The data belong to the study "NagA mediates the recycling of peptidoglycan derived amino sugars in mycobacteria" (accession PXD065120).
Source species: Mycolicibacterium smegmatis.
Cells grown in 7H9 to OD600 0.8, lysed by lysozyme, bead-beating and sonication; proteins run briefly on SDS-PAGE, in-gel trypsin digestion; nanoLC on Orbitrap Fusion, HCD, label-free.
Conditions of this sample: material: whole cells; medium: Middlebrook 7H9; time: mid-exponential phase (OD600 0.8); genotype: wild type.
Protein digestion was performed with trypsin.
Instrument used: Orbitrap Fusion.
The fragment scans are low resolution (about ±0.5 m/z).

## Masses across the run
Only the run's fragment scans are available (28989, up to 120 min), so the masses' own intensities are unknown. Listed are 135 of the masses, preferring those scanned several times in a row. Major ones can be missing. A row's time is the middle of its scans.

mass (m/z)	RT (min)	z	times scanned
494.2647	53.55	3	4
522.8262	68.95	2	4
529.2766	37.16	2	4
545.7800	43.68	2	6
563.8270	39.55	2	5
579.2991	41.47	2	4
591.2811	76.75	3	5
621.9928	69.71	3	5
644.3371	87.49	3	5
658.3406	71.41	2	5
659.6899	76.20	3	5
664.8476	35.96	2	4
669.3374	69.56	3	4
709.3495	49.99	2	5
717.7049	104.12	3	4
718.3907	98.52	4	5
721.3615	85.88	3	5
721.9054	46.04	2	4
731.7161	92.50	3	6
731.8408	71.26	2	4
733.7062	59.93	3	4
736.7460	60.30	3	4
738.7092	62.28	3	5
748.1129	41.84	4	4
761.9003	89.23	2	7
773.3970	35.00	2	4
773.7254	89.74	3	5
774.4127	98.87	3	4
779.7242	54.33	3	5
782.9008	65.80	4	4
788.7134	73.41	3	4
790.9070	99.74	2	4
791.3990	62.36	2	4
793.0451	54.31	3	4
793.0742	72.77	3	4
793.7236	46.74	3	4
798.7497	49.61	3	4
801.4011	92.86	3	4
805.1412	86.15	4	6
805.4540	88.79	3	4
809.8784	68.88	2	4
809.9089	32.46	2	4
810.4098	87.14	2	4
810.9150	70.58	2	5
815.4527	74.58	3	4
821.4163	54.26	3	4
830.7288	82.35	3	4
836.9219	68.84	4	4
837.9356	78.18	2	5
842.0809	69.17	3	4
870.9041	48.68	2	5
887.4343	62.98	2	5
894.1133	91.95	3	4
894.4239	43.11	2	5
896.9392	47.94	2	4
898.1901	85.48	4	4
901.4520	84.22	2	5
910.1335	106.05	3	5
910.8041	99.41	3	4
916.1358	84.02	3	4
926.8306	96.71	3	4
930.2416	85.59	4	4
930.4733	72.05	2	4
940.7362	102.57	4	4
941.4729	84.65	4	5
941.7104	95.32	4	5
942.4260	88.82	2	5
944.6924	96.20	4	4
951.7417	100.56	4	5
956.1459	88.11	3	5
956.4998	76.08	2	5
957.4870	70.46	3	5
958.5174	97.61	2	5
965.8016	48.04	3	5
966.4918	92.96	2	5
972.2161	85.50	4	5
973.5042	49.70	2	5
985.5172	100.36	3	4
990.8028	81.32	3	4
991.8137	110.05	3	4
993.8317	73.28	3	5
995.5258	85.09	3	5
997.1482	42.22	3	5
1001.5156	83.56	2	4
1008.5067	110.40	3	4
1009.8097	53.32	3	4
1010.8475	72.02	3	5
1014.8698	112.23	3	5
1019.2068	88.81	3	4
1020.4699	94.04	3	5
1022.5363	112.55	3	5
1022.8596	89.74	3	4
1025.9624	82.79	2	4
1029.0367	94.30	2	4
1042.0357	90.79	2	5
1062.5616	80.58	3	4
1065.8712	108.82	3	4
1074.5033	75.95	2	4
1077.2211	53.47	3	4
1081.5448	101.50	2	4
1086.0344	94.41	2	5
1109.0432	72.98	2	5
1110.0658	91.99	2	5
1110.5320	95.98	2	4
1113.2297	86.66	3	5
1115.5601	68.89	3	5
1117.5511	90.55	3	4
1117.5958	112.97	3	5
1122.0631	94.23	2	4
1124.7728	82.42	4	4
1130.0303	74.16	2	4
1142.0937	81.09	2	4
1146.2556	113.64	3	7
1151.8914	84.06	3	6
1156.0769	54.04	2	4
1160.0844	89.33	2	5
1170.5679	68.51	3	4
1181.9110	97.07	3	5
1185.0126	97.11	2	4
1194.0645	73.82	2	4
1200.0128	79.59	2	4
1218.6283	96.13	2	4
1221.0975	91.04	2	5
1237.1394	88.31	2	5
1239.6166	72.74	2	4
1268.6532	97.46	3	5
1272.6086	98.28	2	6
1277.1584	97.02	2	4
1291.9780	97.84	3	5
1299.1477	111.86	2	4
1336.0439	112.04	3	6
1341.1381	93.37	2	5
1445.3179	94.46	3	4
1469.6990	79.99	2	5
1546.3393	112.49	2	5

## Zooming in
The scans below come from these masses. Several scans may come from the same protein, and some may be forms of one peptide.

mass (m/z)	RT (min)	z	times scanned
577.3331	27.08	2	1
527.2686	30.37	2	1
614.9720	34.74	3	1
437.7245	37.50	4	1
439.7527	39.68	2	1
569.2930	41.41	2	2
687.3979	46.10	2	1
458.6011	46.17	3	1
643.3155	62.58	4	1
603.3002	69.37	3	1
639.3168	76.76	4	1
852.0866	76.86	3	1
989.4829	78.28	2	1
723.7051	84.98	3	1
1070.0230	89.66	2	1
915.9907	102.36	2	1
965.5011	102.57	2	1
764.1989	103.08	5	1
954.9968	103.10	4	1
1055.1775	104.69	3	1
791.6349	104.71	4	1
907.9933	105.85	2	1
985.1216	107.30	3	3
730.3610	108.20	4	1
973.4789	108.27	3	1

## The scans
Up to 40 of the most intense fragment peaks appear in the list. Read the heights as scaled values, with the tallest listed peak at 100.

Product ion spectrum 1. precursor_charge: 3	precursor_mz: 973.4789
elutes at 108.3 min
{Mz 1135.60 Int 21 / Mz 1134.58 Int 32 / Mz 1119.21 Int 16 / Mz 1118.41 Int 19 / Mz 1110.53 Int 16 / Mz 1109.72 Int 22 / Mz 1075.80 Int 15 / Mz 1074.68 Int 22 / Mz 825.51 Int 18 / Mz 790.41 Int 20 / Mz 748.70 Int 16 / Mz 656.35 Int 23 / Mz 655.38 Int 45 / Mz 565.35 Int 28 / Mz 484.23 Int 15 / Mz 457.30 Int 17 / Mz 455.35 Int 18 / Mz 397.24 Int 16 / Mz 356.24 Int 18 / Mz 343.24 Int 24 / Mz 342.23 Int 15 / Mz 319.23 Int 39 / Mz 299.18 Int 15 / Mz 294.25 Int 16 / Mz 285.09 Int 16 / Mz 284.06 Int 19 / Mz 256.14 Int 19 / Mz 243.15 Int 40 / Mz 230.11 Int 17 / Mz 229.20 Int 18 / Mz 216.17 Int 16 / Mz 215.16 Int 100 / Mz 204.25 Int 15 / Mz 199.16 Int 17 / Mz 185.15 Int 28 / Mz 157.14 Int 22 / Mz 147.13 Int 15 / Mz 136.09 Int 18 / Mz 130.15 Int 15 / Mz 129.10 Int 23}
Labelled peaks: y_1 147.13, y_2 294.25, y_3 457.30, y_3^2 229.20, y_5 655.38, y_7 825.51, y_18^2 1118.41, b_2 243.15, b_3 356.24, y_1-H2O 129.10, a_2 215.16, y_9 or y_18-NH3^2 1109.72, Y immonium 136.09, y_5+i 656.35
Ranking:
1. EIIDNVTDMAHFFYIHFGLPTYFK	good
Protein: 3-ketosteroid-9-alpha-monooxygenase, oxygenase component (kshA, A0R4R3)

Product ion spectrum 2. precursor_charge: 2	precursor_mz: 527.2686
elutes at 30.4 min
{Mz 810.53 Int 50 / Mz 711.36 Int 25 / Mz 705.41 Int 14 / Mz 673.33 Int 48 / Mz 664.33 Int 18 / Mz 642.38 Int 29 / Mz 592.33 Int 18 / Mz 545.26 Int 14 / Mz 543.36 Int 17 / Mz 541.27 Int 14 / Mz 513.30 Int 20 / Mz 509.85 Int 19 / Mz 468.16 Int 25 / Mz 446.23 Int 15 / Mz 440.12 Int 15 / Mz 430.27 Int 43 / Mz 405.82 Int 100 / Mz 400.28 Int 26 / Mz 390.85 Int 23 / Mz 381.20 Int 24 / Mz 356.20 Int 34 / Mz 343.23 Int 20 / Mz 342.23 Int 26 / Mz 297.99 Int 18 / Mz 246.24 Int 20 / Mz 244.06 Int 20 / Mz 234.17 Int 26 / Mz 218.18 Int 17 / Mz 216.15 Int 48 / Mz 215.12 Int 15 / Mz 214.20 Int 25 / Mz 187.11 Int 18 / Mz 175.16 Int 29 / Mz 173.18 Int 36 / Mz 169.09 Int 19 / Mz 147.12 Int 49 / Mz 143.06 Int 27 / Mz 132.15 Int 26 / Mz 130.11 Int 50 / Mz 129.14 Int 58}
Labelled peaks: y_1 147.12, y_2 246.24, y_3 343.23, y_4 400.28, y_5 513.30, y_6 673.33, y_7 810.53, y_7^2 405.82, b_2 244.06, b_3 381.20, b_4 541.27, b_6 711.36, b_6^2 356.20, y_1-H2O 129.14, a_2 216.15
Ranking:
1. GWHC[Carbamidomethyl]LGPVK	firm
Protein: 3-ketosteroid-9-alpha-monooxygenase, oxygenase component (kshA, A0R4R3)

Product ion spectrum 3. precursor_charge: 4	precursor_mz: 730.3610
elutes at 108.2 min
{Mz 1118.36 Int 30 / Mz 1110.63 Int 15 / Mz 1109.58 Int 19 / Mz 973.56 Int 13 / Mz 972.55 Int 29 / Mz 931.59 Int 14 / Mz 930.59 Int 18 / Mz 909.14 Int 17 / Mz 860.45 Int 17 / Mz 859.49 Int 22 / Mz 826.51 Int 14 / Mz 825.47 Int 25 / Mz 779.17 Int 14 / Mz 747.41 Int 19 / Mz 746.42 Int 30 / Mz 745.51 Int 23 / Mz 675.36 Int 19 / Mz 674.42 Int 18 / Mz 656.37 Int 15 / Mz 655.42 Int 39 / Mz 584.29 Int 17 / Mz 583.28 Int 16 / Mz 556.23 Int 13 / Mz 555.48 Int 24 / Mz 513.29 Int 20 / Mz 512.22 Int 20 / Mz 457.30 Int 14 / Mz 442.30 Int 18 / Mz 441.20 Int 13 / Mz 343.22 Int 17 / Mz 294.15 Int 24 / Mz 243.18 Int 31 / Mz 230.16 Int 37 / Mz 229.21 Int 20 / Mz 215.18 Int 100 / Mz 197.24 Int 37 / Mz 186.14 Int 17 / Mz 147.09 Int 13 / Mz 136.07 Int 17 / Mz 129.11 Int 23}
Same neutral mass as scan 1, at another charge and at about the same time. Recurring here: scan 1's b_2, y_1, y_2, y_3, y_3^2, y_5, y_7 and y_18^2.
Labelled peaks: y_1 147.09, y_2 294.15, y_3 457.30, y_3^2 229.21, y_5 655.42, y_7 825.47, y_8 972.55, y_9 1109.58, y_9^2 555.48, y_14^2 909.14, y_18^2 1118.36, y_23^3 930.59, b_2 243.18, y_1-H2O 129.11, a_2 215.18, Y immonium 136.07, y_5+i 656.37, y_7+i 826.51, y_8+i 973.56, y_9+i 1110.63
Ranking:
1. EIIDNVTDMAHFFYIHFGLPTYFK	firm
Protein: 3-ketosteroid-9-alpha-monooxygenase, oxygenase component (kshA, A0R4R3)

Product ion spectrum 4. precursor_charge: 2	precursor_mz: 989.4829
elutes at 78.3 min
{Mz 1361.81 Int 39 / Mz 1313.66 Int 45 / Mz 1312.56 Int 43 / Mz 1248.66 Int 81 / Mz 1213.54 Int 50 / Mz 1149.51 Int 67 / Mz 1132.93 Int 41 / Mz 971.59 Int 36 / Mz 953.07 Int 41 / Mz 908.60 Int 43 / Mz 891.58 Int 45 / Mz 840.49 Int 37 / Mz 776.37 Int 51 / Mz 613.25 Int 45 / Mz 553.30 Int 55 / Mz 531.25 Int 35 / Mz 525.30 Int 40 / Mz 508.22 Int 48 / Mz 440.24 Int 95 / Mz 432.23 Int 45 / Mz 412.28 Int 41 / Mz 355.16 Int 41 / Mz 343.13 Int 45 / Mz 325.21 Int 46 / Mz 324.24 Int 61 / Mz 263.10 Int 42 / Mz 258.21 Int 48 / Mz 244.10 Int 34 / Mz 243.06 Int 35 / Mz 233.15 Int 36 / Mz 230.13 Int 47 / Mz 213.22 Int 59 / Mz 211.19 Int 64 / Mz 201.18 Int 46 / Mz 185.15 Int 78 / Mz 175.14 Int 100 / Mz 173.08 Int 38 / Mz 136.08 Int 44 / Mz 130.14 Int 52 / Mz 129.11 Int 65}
Labelled peaks: y_1 175.14, y_4 613.25, y_7 840.49, y_10 1213.54, y_11 1312.56, b_3 343.13, b_4 440.24, b_5 553.30, y_3-H2O 432.23, b_2-H2O 211.19, b_12-H2O 1248.66, a_2 201.18, a_5 525.30, Y immonium 136.08
Ranking:
1. IDNPLLVEEDGAVYQM[Oxidation]R	firm
Protein: 3-ketosteroid-9-alpha-monooxygenase, oxygenase component (kshA, A0R4R3)

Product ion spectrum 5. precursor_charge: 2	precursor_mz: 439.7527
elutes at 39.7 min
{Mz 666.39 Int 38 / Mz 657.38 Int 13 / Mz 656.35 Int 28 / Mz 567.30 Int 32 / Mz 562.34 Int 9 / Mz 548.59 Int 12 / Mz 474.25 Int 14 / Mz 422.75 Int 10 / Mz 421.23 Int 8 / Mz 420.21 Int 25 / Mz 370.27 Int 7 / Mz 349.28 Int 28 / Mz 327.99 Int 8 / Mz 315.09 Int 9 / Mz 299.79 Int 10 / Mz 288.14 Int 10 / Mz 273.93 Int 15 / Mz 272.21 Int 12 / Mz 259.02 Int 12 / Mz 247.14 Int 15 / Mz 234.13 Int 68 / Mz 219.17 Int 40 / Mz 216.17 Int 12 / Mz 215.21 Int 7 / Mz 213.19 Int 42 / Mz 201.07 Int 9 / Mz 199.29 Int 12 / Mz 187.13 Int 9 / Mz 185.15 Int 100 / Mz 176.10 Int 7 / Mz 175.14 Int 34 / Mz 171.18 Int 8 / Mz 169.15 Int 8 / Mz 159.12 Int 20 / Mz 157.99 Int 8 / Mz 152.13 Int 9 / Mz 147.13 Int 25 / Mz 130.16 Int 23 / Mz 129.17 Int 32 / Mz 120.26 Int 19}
Labelled peaks: y_1 147.13, y_2 234.13, y_3 349.28, y_4 420.21, y_5 567.30, y_6 666.39, b_2 213.19, y_1-H2O 129.17, y_2-H2O 216.17, a_2 185.15, y_4+i 421.23
Ranking:
1. LVVFADSK	firm
Protein: 3-ketosteroid-9-alpha-monooxygenase, oxygenase component (kshA, A0R4R3)

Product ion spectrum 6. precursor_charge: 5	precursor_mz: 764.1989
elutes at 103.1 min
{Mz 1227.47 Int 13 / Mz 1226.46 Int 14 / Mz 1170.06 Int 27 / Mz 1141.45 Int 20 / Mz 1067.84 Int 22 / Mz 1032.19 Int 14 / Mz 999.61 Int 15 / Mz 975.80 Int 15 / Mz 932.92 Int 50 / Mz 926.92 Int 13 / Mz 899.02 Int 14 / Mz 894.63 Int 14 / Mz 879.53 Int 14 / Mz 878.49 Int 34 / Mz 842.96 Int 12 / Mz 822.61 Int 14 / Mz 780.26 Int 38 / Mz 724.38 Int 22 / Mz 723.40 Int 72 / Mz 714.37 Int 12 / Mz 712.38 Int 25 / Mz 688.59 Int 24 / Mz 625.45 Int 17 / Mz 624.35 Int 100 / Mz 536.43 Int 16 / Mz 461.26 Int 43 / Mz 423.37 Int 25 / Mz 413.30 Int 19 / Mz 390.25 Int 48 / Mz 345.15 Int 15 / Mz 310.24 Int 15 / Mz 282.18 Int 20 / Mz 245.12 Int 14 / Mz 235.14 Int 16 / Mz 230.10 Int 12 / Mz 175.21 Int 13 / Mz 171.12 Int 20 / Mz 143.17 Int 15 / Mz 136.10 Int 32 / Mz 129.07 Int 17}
Labelled peaks: y_1 175.21, y_4 390.25, y_5 461.26, y_6 624.35, y_7 723.40, y_8 822.61, b_4 413.30, b_9 999.61, b_17^2 899.02, b_19^2 1032.19, b_19^3 688.59, b_21^2 1141.45, b_22^2 1170.06, b_22^3 780.26, b_23^2 1226.46, b_27^3 932.92, b_28^3 975.80, b_3-H2O 282.18, b_20^3 or y_21^3 712.38, b_20^2 or y_21^2 1067.84, Y immonium 136.10, y_6+i 625.45, y_7+i 724.38
Ranking:
1. ISVLIKDTELDKAVSALHEAFGLGGDDEAVVYAGTGR	firm
Protein: Aspartokinase (ask, I7GFK4)

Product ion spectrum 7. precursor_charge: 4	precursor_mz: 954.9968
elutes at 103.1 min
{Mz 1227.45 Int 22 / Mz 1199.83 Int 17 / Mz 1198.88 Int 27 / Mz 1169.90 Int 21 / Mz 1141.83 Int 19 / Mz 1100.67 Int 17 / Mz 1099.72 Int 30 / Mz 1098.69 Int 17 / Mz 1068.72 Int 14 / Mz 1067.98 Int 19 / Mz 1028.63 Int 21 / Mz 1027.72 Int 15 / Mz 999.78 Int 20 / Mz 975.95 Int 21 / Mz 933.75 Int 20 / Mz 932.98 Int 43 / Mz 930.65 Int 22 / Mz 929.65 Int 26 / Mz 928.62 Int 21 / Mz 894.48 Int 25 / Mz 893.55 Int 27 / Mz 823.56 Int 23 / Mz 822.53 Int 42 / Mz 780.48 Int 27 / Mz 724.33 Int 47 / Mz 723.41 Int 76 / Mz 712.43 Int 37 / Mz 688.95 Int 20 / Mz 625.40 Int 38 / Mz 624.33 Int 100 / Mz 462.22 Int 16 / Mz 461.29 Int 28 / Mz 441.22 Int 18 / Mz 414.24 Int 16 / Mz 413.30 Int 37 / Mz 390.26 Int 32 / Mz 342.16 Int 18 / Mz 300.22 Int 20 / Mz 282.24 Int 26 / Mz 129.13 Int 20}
Same neutral mass as scan 6, in a different charge state and at about the same time. Recurring here: scan 6's b_4, b_22^2, b_22^3, y_4, y_5, y_6, y_7 and y_8.
Labelled peaks: y_4 390.26, y_5 461.29, y_6 624.33, y_7 723.41, y_8 822.53, y_9 893.55, b_3 300.22, b_4 413.30, b_22^2 1169.90, b_22^3 780.48, b_3-H2O 282.24, b_20^3 or y_21^3 712.43, y_21^2 or b_20^2 1067.98, y_6+i 625.40, y_8+i 823.56
Ranking:
1. ISVLIKDTELDKAVSALHEAFGLGGDDEAVVYAGTGR	good
Protein: Aspartokinase (ask, I7GFK4)

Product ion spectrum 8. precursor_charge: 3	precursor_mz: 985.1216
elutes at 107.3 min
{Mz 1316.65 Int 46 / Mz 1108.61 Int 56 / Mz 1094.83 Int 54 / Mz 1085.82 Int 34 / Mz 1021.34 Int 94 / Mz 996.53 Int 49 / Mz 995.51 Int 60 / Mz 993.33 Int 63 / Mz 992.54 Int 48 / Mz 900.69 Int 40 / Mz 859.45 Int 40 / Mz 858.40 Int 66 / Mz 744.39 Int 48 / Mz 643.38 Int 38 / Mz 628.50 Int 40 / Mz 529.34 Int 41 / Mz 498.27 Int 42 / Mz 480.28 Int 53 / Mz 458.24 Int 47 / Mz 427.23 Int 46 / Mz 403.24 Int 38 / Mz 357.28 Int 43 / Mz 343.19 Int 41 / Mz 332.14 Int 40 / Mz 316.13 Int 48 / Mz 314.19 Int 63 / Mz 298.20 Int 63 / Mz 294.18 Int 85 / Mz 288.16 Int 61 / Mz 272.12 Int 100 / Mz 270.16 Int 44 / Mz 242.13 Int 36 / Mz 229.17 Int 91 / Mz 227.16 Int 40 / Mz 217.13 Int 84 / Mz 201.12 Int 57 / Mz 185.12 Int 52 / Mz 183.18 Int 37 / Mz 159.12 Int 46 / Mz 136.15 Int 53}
Labelled peaks: y_2 294.18, y_4 480.28, y_5 643.38, y_6 744.39, y_7 858.40, y_8 995.51, y_9 1108.61, y_14^2 900.69, y_16^2 992.54, y_17^2 1021.34, y_18^2 1094.83, b_2 229.17, b_3 316.13, b_3-H2O 298.20, b_4-H2O 427.23, a_2 201.12, a_3 288.16, b_5-H2O or y_8^2 498.27, Y immonium 136.15, W immonium 159.12, y_7+i 859.45, y_8+i 996.53
Ranking:
1. LDSEASYFGPSFMINWLHNTYGEFK	firm
Protein: 3-ketosteroid-9-alpha-monooxygenase, oxygenase component (kshA, A0R4R3)

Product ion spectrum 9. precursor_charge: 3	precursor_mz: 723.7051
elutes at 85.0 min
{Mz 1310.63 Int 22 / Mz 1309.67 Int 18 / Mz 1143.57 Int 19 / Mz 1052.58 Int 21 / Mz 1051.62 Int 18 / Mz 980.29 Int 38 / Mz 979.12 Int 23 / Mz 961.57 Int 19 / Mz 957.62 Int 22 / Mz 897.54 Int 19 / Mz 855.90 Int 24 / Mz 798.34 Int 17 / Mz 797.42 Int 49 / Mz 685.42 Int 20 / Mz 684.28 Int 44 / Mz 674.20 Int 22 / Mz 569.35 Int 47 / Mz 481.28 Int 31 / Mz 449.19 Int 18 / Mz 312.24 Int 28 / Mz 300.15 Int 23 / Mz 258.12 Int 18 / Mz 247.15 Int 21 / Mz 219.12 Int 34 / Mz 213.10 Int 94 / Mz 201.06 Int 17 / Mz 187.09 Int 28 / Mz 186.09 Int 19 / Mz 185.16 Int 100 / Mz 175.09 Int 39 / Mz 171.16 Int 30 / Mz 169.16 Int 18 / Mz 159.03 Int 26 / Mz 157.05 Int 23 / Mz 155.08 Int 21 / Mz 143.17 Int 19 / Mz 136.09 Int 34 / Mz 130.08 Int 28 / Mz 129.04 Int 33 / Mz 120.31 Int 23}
Labelled peaks: y_1 175.09, y_4 569.35, y_5 684.28, y_6 797.42, y_7^2 449.19, y_11 1309.67, y_15^2 855.90, y_17^2 979.12, b_2 213.10, b_3 312.24, a_2 185.16, Y immonium 136.09, y_5+i 685.42, y_6+i 798.34
Ranking:
1. LVVFADSKGELNVLDAYC[Carbamidomethyl]R	firm
Protein: 3-ketosteroid-9-alpha-monooxygenase, oxygenase component (kshA, A0R4R3)

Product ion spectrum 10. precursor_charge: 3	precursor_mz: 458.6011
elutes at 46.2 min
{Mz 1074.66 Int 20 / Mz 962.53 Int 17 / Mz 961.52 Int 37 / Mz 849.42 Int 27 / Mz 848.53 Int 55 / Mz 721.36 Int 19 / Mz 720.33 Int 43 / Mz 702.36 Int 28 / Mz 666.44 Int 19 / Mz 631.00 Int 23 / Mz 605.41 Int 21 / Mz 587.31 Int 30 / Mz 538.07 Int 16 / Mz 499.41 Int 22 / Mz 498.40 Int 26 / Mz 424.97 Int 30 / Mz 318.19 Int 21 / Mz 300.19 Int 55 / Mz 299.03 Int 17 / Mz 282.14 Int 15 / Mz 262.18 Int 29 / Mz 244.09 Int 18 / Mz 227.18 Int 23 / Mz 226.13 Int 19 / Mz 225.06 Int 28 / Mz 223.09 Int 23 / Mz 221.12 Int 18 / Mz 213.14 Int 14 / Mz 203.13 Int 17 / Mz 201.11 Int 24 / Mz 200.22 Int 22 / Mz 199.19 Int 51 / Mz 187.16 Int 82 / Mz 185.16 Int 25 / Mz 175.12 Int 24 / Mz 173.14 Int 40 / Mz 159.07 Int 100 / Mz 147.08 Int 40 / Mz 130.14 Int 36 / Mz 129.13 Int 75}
Labelled peaks: y_1 147.08, y_2 262.18, y_6 720.33, y_7 848.53, y_7^2 424.97, y_8 961.52, y_9 1074.66, y_9^2 538.07, y_10^2 587.31, y_11^2 631.00, b_2 201.11, b_3 300.19, y_1-H2O 129.13, y_2-H2O 244.09, y_6-H2O 702.36, b_3-H2O 282.14, a_2 173.14, a_5 498.40, y_5 or b_11-H2O^2 605.41, y_6+i 721.36, y_7+i 849.42, y_8+i 962.53
Ranking:
1. ISVLIKDTELDK	firm
Protein: Aspartokinase (ask, I7GFK4)

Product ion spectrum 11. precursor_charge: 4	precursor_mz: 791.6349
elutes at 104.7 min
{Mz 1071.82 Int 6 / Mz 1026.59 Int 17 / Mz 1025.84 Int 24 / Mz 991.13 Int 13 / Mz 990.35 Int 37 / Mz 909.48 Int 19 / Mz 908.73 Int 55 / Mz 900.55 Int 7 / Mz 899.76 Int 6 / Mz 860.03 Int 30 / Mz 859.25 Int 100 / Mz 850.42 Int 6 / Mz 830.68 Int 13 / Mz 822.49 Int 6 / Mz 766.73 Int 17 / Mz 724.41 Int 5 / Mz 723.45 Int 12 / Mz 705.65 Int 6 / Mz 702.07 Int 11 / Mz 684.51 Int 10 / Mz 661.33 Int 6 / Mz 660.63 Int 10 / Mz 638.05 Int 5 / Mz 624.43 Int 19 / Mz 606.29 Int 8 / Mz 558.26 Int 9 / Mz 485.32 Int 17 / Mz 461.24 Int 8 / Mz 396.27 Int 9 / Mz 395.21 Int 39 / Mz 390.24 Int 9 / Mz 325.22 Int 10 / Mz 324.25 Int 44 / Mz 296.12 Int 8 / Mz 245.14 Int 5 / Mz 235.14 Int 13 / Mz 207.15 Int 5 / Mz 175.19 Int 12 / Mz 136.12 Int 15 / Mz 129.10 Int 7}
Compared with scan 7, this peptide measures about 653.45 Da lighter. The peaks in common include that scan's y_4, y_5, y_6, y_7 and y_8.
Labelled peaks: y_1 175.19, y_4 390.24, y_5 461.24, y_6 624.43, y_7 723.45, y_8 822.49, b_13^2 705.65, b_17^2 899.76, b_19^3 638.05, b_21^2 1071.82, y_6-H2O 606.29, Y immonium 136.12, y_7+i 724.41
Ranking:
1. DTELDKAVSALHEAFGLGGDDEAVVYAGTGR	good
Protein: Aspartokinase (ask, I7GFK4)

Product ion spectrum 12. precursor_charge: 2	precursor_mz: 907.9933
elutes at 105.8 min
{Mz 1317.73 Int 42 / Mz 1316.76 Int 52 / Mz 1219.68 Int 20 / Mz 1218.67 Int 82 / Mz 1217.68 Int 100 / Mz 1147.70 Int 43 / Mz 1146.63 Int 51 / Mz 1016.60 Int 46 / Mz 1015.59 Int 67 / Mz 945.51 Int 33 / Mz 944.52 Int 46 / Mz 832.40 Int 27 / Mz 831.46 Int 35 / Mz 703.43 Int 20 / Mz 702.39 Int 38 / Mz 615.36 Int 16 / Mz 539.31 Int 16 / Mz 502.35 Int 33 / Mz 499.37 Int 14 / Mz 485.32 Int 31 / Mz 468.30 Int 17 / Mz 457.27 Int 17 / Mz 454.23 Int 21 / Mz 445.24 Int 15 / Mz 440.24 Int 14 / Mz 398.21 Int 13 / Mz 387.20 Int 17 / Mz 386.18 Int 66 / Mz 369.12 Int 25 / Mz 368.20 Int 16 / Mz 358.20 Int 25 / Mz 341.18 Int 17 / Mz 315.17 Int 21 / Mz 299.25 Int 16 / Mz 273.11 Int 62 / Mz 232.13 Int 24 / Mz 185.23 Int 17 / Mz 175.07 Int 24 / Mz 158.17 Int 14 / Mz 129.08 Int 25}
Labelled peaks: y_1 175.07, y_4 445.24, y_5 502.35, y_6 615.36, y_7 702.39, y_8 831.46, y_9 944.52, y_10 1015.59, y_11 1146.63, y_12 1217.68, y_13 1316.76, b_3 315.17, b_4 386.18, b_5 499.37, y_1-NH3 158.17, y_5-NH3 485.32, b_4-H2O 368.20, b_4-NH3 369.12, a_4 358.20, b_4+i 387.20, y_7+i 703.43, y_9+i 945.51, y_10+i 1016.60, y_11+i 1147.70, y_12+i 1218.67, y_13+i 1317.73
Ranking:
1. ISNALVAMAIESLGAQAR	firm
Protein: Aspartokinase (ask, I7GFK4)

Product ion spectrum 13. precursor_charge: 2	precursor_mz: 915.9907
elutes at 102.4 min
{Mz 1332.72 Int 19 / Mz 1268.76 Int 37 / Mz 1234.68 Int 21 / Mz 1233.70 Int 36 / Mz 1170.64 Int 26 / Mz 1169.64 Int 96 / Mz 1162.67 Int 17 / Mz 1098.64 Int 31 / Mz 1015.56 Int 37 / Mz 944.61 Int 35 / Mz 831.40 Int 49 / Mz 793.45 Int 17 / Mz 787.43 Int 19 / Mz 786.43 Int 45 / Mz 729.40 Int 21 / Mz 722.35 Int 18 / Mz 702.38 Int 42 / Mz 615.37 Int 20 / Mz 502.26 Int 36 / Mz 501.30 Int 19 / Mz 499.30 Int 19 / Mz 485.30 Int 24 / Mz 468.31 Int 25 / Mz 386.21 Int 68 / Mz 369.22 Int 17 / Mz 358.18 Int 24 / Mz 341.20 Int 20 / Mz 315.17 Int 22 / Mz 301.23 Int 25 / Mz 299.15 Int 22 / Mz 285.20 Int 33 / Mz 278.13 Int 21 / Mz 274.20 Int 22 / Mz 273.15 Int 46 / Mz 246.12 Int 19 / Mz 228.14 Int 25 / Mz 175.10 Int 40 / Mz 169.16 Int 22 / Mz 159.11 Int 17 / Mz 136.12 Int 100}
Relative to scan 12, the neutral mass is about 15.99 Da heavier. Recurring here: scan 12's b_5, y_1, y_5, y_6, y_7, y_8, y_9 and y_10. Moved by the same mass: scan 12's y_11 to 1162.67, y_12 to 1233.70, y_13 to 1332.72.
Labelled peaks: y_1 175.10, y_2 246.12, y_5 502.26, y_6 615.37, y_7 702.38, y_8 831.40, y_9 944.61, y_10 1015.56, y_11 1162.67, y_12 1233.70, y_13 1332.72, b_3 315.17, b_4 386.21, b_5 499.30, y_2-H2O 228.14, y_5-NH3 485.30, b_4-NH3 369.22, a_4 358.18, y_12+i 1234.68
Ranking:
1. ISNALVAM[Oxidation]AIESLGAQAR	firm
Protein: Aspartokinase (ask, I7GFK4)

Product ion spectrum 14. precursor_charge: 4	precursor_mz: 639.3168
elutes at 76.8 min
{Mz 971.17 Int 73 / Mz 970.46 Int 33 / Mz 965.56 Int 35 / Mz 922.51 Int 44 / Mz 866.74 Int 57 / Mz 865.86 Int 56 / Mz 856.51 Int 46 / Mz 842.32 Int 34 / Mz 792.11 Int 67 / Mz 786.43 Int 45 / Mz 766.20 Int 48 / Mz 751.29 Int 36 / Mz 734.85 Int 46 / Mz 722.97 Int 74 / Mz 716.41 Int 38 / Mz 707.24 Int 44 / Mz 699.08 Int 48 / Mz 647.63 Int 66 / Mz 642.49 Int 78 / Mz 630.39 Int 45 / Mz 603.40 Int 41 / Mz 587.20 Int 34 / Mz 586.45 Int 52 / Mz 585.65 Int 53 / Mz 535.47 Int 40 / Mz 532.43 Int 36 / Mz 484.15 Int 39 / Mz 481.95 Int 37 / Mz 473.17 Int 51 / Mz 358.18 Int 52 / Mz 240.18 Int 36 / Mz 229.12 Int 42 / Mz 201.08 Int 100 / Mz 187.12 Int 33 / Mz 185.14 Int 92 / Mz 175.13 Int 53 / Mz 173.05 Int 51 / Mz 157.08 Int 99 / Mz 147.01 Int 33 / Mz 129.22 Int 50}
Labelled peaks: y_1 147.01, y_7 842.32, y_12^2 642.49, y_13^2 699.08, y_15^2 792.11, y_16^2 856.51, y_18^2 970.46, y_18^3 647.63
Ranking:
1. GSIEDIPMEDAILTGVAHDRSEAK	firm
Protein: Aspartokinase (ask, I7GFK4)

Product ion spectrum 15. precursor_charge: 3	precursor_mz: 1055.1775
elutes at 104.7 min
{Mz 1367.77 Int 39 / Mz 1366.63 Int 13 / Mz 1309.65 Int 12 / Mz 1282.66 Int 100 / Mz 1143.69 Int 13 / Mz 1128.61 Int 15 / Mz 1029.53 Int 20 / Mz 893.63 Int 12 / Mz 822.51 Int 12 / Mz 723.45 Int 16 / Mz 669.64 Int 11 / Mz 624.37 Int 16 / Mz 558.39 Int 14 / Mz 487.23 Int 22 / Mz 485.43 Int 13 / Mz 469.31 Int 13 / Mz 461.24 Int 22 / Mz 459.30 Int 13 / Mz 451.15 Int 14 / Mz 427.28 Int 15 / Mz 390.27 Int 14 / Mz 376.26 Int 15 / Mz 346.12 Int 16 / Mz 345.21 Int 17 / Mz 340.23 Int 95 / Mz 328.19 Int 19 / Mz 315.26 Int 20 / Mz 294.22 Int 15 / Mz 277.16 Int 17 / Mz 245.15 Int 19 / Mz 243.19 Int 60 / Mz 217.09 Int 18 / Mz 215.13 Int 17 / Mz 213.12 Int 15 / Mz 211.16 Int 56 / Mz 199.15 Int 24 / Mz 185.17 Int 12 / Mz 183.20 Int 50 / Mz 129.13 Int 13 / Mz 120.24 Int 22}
The same neutral mass as scan 11, in a different charge state and at about the same time. Recurring here: that scan's y_4, y_5, y_6, y_7 and y_8.
Labelled peaks: y_4 390.27, y_5 461.24, y_6 624.37, y_7 723.45, y_8 822.51, y_9 893.63, y_13 1309.65, y_14 1366.63, b_2 217.09, b_4 459.30, b_11 1143.69, y_2-NH3 215.13, y_3-H2O 315.26, b_2-H2O 199.15, b_3-H2O 328.19, F immonium 120.24
Ranking:
1. DTELDKAVSALHEAFGLGGDDEAVVYAGTGR	good
Protein: Aspartokinase (ask, I7GFK4)

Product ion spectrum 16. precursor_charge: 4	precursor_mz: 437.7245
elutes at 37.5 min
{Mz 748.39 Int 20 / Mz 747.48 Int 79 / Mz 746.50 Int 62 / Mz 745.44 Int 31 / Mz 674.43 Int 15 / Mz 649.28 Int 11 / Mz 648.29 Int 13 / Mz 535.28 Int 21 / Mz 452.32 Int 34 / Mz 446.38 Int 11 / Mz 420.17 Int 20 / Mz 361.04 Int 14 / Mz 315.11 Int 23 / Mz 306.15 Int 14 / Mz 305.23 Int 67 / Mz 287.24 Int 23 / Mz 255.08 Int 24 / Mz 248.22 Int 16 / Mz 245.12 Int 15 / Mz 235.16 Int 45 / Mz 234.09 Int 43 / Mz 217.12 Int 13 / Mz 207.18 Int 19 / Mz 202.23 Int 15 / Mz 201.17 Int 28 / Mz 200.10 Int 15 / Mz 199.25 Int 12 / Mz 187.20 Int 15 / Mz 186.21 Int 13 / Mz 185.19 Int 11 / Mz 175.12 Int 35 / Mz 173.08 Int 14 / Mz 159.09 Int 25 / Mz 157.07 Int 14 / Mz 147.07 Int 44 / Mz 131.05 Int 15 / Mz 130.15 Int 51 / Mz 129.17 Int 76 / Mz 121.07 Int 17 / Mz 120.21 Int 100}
Labelled peaks: y_1 147.07, y_2 248.22, y_3 305.23, y_4 452.32, b_7 746.50, b_10^2 535.28, y_1-H2O 129.17, y_3-H2O 287.24, b_2-NH3 245.12, a_2 234.09, F immonium 120.21
Ranking:
1. NFSDGKPHSVNIFGTK	good
Protein: 3-ketosteroid-9-alpha-monooxygenase, oxygenase component (kshA, A0R4R3)

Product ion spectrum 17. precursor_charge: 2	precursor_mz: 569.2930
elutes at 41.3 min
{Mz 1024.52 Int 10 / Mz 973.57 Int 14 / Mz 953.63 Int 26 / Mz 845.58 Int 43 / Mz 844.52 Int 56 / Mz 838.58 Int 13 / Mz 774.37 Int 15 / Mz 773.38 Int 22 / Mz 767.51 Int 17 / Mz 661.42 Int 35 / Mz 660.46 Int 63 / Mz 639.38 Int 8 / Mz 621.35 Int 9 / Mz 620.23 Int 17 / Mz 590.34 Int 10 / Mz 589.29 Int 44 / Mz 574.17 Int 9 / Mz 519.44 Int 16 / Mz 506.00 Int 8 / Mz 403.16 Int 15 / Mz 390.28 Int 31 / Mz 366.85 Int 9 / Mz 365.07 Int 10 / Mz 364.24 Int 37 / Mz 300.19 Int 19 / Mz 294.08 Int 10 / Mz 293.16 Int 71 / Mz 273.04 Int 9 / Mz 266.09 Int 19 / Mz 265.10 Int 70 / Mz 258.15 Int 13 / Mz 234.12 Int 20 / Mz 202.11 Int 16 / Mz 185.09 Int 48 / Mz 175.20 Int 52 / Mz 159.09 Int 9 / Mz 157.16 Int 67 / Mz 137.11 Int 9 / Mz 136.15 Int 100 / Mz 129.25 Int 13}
Labelled peaks: y_2 234.12, y_4 390.28, y_5 519.44, y_6 620.23, y_7 767.51, y_8 838.58, y_9 953.63, y_10 1024.52, b_2 185.09, b_3 300.19, y_1-H2O 129.25, b_10-H2O 973.57, a_2 157.16, y_6+i 621.35
Ranking:
1. LADAFTEGVSK	firm
Protein: 3-ketosteroid-9-alpha-monooxygenase, oxygenase component (kshA, A0R4R3)

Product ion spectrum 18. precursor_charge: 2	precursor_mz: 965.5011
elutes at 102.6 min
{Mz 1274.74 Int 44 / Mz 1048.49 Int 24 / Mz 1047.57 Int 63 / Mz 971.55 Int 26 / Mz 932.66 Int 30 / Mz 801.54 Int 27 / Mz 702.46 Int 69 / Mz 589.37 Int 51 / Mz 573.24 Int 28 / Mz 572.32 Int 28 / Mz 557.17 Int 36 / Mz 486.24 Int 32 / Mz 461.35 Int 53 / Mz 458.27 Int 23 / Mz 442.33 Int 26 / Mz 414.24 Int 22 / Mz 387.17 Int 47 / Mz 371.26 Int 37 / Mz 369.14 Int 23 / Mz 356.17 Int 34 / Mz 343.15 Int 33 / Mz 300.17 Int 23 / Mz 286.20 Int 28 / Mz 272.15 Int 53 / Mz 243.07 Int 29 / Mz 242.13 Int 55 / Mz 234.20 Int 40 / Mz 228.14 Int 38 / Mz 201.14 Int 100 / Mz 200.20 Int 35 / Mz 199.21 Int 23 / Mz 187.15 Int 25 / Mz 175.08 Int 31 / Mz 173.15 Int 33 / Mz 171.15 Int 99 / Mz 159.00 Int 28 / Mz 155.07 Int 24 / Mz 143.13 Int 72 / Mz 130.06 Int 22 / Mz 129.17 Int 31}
Labelled peaks: y_2 234.20, y_4 461.35, y_5 589.37, y_6 702.46, y_7 801.54, y_8 932.66, y_9 1047.57, y_11 1274.74, b_2 171.15, b_3 242.13, b_4 371.26, b_5 442.33, b_6 557.17, y_1-H2O 129.17, y_5-NH3 572.32, a_2 143.13, a_5 414.24, y_9+i 1048.49
Ranking:
1. AVAEADVNIDMVLQNISK	firm
Protein: Aspartokinase (ask, I7GFK4)

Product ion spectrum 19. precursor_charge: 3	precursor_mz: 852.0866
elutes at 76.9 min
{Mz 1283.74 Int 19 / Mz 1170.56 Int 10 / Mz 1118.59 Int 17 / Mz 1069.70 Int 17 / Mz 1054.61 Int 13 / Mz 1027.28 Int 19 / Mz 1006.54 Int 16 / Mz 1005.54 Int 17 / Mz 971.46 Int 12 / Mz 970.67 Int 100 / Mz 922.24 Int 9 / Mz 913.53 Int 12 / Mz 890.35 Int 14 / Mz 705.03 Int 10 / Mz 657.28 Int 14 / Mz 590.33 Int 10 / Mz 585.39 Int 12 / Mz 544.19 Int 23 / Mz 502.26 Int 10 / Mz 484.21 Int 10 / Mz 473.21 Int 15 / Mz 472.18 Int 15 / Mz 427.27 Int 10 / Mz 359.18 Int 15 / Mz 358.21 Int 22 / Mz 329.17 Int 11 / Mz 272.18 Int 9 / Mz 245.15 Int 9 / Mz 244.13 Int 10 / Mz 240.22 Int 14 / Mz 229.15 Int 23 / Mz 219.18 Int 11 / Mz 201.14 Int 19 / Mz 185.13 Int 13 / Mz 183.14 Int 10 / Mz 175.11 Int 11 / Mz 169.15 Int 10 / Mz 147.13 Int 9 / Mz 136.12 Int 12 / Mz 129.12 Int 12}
Labelled peaks: y_1 147.13, y_5 590.33, y_8 913.53, y_10 1069.70, y_11 1170.56, y_12 1283.74, y_17^2 922.24, y_18^2 970.67, y_19^2 1027.28, b_5 502.26, y_1-H2O 129.12, y_2-NH3 201.14, y_3-H2O 329.17, b_3-H2O 240.22, b_5-H2O or y_14-H2O^3 484.21
Ranking:
1. GSIEDIPMEDAILTGVAHDRSEAK	good
Protein: Aspartokinase (ask, I7GFK4)

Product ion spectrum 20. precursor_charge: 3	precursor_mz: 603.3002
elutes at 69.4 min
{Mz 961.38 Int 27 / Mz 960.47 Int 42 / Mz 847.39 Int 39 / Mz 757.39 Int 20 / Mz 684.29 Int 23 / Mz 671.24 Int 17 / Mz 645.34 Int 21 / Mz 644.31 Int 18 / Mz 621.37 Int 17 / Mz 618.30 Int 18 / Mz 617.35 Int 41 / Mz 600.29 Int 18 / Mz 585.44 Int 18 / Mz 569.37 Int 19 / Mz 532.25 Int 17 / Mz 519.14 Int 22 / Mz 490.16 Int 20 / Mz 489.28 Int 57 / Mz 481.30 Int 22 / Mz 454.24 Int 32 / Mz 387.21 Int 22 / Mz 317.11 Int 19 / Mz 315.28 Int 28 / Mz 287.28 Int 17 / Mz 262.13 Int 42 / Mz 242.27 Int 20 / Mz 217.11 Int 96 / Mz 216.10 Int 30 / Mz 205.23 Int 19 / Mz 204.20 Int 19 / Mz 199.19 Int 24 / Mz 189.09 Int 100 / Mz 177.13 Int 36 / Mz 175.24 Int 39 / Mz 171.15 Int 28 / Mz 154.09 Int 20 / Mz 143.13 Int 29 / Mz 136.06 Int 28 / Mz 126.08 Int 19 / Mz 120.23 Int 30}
Labelled peaks: y_2 204.20, y_3 317.11, y_4 454.24, y_5 569.37, y_6 684.29, y_7 847.39, y_8 960.47, b_2 217.11, b_4 387.21, b_6 621.37, y_10-H2O^2 585.44, a_2 189.09, F immonium 120.23, Y immonium 136.06, y_8+i 961.38
Ranking:
1. SEIGFSQVLYDDHIGK	firm
Protein: Aspartokinase (ask, I7GFK4)

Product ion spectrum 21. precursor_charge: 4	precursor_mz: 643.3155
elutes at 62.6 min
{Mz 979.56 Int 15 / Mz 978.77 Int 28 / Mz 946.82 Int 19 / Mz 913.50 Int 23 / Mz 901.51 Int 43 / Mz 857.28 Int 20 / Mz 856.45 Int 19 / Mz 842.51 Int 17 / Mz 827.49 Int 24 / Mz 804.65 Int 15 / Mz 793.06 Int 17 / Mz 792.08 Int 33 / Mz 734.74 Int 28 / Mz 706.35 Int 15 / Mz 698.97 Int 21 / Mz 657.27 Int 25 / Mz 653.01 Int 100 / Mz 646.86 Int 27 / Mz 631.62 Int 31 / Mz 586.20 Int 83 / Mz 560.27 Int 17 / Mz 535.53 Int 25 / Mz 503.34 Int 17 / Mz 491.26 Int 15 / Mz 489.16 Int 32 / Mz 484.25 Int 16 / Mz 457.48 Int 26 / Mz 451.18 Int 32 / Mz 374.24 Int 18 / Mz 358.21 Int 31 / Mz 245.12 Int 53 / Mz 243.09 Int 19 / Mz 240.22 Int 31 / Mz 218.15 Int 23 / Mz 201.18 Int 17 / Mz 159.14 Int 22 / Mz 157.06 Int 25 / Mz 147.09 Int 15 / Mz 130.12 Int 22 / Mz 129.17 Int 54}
Against scan 14, this peptide measures about 15.99 Da heavier. Recurring here: that scan's y_1, y_7, y_13^2, y_15^2 and y_16^2. Moved by the same mass, divided by the ion's charge: scan 14's y_18^2 to 978.77, y_18^3 to 653.01.
Labelled peaks: y_1 147.09, y_2 218.15, y_7 842.51, y_8 913.50, y_8^2 457.48, y_10^2 535.53, y_13^2 698.97, y_14^2 734.74, y_15^2 792.08, y_16^2 856.45, y_18^2 978.77, y_18^3 653.01, y_1-H2O 129.17, y_2-NH3 201.18, b_3-H2O 240.22, b_5-H2O or y_14-H2O^3 484.25
Ranking:
1. GSIEDIPM[Oxidation]EDAILTGVAHDRSEAK	good
Protein: Aspartokinase (ask, I7GFK4)

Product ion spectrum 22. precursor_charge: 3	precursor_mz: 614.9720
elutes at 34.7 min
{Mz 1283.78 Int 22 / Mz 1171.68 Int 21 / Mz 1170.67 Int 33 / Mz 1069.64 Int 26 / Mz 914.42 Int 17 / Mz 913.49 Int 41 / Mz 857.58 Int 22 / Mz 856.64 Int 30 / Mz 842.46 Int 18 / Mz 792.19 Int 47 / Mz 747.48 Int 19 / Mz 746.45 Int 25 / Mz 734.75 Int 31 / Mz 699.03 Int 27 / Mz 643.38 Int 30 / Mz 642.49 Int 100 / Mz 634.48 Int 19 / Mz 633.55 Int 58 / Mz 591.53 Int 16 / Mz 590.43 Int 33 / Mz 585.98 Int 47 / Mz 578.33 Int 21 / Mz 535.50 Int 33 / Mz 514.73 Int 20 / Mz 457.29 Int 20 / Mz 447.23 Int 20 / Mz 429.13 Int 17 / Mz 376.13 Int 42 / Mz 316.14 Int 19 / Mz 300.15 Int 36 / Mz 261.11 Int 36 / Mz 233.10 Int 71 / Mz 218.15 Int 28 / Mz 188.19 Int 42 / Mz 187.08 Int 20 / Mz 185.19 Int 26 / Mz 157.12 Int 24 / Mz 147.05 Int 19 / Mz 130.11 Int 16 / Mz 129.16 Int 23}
Relative to scan 19, this peptide measures about 711.34 Da lighter. The peaks in common include that scan's y_1, y_5, y_8, y_10, y_11 and y_12.
Labelled peaks: y_1 147.05, y_2 218.15, y_5 590.43, y_7 842.46, y_8 913.49, y_8^2 457.29, y_10 1069.64, y_10^2 535.50, y_11 1170.67, y_11^2 585.98, y_12 1283.78, y_12^2 642.49, y_13^2 699.03, y_14^2 734.75, y_15^2 792.19, y_16^2 856.64, b_2 261.11, b_3 376.13, b_4 447.23, y_1-H2O 129.16, y_12-H2O^2 633.55, a_2 233.10, a_7 746.45, y_5+i 591.53, y_8+i 914.42, y_11+i 1171.68
Ranking:
1. MEDAILTGVAHDRSEAK	firm
Protein: Aspartokinase (ask, I7GFK4)

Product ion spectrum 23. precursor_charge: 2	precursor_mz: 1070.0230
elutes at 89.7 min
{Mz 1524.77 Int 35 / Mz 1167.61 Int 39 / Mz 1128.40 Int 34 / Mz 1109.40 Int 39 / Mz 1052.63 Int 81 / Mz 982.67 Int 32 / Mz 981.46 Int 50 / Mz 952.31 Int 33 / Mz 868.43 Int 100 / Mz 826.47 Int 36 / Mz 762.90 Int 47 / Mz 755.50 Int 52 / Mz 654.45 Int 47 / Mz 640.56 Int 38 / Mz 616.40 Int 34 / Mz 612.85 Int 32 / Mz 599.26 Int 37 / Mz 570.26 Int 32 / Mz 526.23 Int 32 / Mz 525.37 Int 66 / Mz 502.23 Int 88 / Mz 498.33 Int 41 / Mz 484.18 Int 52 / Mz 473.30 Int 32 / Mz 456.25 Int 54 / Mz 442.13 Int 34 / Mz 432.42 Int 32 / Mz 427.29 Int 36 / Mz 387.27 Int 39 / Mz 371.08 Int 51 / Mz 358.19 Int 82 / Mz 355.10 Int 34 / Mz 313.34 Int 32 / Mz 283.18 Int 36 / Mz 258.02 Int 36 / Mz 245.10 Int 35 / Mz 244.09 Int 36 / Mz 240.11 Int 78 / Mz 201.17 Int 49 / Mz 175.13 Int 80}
Against scan 19, the neutral mass is about 415.21 Da lighter. Shared peaks include that scan's b_5. Moved by the same mass: scan 19's y_5 to 175.13 (y_1 here), y_8 to 498.33 (y_4 here), y_10 to 654.45 (y_6 here), y_11 to 755.50 (y_7 here), y_12 to 868.43 (y_8 here).
Labelled peaks: y_1 175.13, y_3 427.29, y_4 498.33, y_6 654.45, y_7 755.50, y_8 868.43, y_9 981.46, y_10 1052.63, y_11 1167.61, y_14 1524.77, y_14^2 762.90, b_3 258.02, b_4 387.27, b_5 502.23, b_3-H2O 240.11, b_5-H2O 484.18
Ranking:
1. GSIEDIPMEDAILTGVAHDR	firm
Protein: Aspartokinase (ask, I7GFK4)

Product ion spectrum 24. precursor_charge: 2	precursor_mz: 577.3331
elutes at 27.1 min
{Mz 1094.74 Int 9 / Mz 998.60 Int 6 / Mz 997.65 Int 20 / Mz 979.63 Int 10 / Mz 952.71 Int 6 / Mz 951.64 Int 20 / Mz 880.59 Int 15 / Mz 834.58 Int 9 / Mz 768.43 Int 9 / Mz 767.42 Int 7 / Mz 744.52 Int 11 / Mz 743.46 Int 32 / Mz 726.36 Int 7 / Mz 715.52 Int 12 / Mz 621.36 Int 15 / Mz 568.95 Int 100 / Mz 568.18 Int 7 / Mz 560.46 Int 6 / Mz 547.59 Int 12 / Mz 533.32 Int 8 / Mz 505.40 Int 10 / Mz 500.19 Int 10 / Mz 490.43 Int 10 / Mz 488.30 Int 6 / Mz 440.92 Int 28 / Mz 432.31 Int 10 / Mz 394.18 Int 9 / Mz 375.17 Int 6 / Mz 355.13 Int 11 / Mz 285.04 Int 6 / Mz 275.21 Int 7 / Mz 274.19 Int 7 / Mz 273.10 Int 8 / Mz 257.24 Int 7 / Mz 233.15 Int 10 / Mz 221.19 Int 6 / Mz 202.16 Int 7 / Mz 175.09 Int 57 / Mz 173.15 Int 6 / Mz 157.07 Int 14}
Labelled peaks: y_1 175.09, y_2 274.19, y_5 621.36, y_7 834.58, y_8 997.65, b_4 533.32, b_6 743.46, b_7 880.59, b_7^2 440.92, b_8 979.63, y_1-H2O 157.07, y_2-NH3 257.24, y_3-NH3 394.18, b_6-NH3 726.36, a_6 715.52, a_8 951.64, b_6+i 744.52, y_8+i 998.60
Ranking:
1. RYNVPIHVR	firm
Protein: Aspartokinase (ask, I7GFK4)

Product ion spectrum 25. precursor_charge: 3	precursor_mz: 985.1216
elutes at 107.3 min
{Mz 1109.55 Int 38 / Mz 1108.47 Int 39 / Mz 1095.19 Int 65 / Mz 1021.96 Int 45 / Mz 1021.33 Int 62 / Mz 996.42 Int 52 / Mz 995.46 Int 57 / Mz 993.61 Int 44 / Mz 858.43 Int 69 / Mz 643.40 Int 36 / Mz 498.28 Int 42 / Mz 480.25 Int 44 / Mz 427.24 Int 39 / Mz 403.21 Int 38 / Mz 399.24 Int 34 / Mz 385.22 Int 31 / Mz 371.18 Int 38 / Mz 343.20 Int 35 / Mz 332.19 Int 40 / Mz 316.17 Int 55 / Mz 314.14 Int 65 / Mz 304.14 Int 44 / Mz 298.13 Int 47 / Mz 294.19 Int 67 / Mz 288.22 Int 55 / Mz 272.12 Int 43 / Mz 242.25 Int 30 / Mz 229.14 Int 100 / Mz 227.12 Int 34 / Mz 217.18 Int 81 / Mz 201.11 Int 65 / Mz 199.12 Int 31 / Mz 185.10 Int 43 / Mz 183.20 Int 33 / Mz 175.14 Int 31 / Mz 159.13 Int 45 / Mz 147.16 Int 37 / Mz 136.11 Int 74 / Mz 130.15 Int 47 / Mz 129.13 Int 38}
The same precursor as scan 8 and at about the same time. The peaks in common include scan 8's b_3, y_2, y_4, y_5, y_7, y_8, y_9 and y_17^2.
Labelled peaks: y_1 147.16, y_2 294.19, y_4 480.25, y_5 643.40, y_7 858.43, y_8 995.46, y_9 1108.47, y_17^2 1021.33, b_2 229.14, b_3 316.17, y_1-H2O 129.13, b_3-H2O 298.13, b_4-H2O 427.24, a_2 201.11, a_3 288.22, b_5-H2O or y_8^2 498.28, Y immonium 136.11, W immonium 159.13
Ranking:
1. LDSEASYFGPSFMINWLHNTYGEFK	good
Protein: 3-ketosteroid-9-alpha-monooxygenase, oxygenase component (kshA, A0R4R3)

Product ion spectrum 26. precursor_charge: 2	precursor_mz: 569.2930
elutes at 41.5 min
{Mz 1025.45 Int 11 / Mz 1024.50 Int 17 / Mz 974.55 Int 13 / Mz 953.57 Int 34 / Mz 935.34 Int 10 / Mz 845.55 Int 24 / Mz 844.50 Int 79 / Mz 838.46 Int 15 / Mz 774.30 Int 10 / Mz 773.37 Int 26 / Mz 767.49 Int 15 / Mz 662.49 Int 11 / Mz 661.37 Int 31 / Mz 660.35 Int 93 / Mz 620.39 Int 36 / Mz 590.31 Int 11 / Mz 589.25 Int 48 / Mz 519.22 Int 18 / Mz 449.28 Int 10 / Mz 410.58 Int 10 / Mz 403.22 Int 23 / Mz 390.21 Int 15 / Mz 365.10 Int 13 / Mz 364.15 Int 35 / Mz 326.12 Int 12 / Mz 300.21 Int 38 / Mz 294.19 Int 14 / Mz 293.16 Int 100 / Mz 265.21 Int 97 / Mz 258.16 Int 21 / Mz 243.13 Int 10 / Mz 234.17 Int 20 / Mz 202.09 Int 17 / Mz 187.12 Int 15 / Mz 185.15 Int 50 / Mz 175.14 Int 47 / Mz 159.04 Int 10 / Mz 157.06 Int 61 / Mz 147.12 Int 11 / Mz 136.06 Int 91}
Same precursor as scan 17 and at about the same time. Shared peaks include that scan's y_2, y_4, y_5, y_6, y_7, y_8, y_9 and y_10.
Labelled peaks: y_1 147.12, y_2 234.17, y_4 390.21, y_5 519.22, y_6 620.39, y_7 767.49, y_8 838.46, y_9 953.57, y_10 1024.50, b_2 185.15, b_3 300.21, a_2 157.06, y_10+i 1025.45
Ranking:
1. LADAFTEGVSK	firm
Protein: 3-ketosteroid-9-alpha-monooxygenase, oxygenase component (kshA, A0R4R3)

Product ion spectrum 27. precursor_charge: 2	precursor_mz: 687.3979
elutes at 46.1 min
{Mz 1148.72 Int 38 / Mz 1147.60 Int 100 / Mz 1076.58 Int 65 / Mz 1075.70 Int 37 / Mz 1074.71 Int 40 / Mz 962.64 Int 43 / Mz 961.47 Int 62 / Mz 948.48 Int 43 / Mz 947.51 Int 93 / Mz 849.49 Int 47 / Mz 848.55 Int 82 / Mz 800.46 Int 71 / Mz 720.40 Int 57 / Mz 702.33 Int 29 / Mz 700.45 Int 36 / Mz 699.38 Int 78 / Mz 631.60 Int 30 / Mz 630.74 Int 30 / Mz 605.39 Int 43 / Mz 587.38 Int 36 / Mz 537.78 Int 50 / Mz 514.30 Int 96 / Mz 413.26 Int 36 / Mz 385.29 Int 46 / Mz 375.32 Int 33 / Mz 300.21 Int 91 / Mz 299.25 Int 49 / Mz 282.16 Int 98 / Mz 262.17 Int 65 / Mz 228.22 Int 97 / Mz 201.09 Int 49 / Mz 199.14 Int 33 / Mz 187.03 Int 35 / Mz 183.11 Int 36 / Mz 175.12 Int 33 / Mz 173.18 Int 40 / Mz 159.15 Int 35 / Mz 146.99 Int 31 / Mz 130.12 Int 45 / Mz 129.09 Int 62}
Same neutral mass as scan 10, at another charge and at about the same time. Recurring here: that scan's b_3, y_1, y_2, y_6, y_7, y_8, y_9 and y_9^2.
Labelled peaks: y_1 146.99, y_2 262.17, y_3 375.32, y_5 605.39, y_6 720.40, y_7 848.55, y_8 961.47, y_9 1074.71, y_9^2 537.78, b_2 201.09, b_3 300.21, b_4 413.26, y_1-H2O 129.09, y_6-H2O 702.33, b_2-H2O 183.11, b_3-H2O 282.16, a_2 173.18, y_7+i 849.49, y_8+i 962.64
Ranking:
1. ISVLIKDTELDK	firm
Protein: Aspartokinase (ask, I7GFK4)

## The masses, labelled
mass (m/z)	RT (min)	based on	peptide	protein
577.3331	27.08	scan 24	RYNVPIHVR	ask
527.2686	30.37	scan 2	GWHC[Carbamidomethyl]LGPVK	kshA
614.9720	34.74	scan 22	MEDAILTGVAHDRSEAK	ask
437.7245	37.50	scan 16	NFSDGKPHSVNIFGTK	kshA
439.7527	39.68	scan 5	LVVFADSK	kshA
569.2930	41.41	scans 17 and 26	LADAFTEGVSK	kshA
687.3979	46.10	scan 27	ISVLIKDTELDK	ask
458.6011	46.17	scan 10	ISVLIKDTELDK	ask
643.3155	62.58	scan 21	GSIEDIPM[Oxidation]EDAILTGVAHDRSEAK	ask
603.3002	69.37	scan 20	SEIGFSQVLYDDHIGK	ask
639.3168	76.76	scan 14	GSIEDIPMEDAILTGVAHDRSEAK	ask
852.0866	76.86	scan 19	GSIEDIPMEDAILTGVAHDRSEAK	ask
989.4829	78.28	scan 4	IDNPLLVEEDGAVYQM[Oxidation]R	kshA
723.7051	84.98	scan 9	LVVFADSKGELNVLDAYC[Carbamidomethyl]R	kshA
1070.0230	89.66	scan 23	GSIEDIPMEDAILTGVAHDR	ask
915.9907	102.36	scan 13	ISNALVAM[Oxidation]AIESLGAQAR	ask
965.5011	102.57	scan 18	AVAEADVNIDMVLQNISK	ask
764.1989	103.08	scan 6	ISVLIKDTELDKAVSALHEAFGLGGDDEAVVYAGTGR	ask
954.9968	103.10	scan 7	ISVLIKDTELDKAVSALHEAFGLGGDDEAVVYAGTGR	ask
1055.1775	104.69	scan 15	DTELDKAVSALHEAFGLGGDDEAVVYAGTGR	ask
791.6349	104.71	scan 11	DTELDKAVSALHEAFGLGGDDEAVVYAGTGR	ask
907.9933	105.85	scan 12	ISNALVAMAIESLGAQAR	ask
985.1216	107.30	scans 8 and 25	LDSEASYFGPSFMINWLHNTYGEFK	kshA
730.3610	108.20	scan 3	EIIDNVTDMAHFFYIHFGLPTYFK	kshA
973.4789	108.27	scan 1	EIIDNVTDMAHFFYIHFGLPTYFK	kshA

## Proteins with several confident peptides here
- Scans 1, 2, 3, 4, 5, 8, 9, 16, 17, 25 and 26: 8 peptides of 3-ketosteroid-9-alpha-monooxygenase, oxygenase component (kshA, A0R4R3). These scans cover residues 23-66, 169-192, 224-248, 287-297 and 312-328 of its 383 residues.
- Scans 6, 7, 10, 11, 12, 13, 14, 15, 18, 19, 20, 21, 22, 23, 24 and 27: 10 peptides of Aspartokinase (ask, I7GFK4). These scans cover residues 76-93, 222-230, 243-266, 285-302, 331-346 and 385-421 of its 421 residues.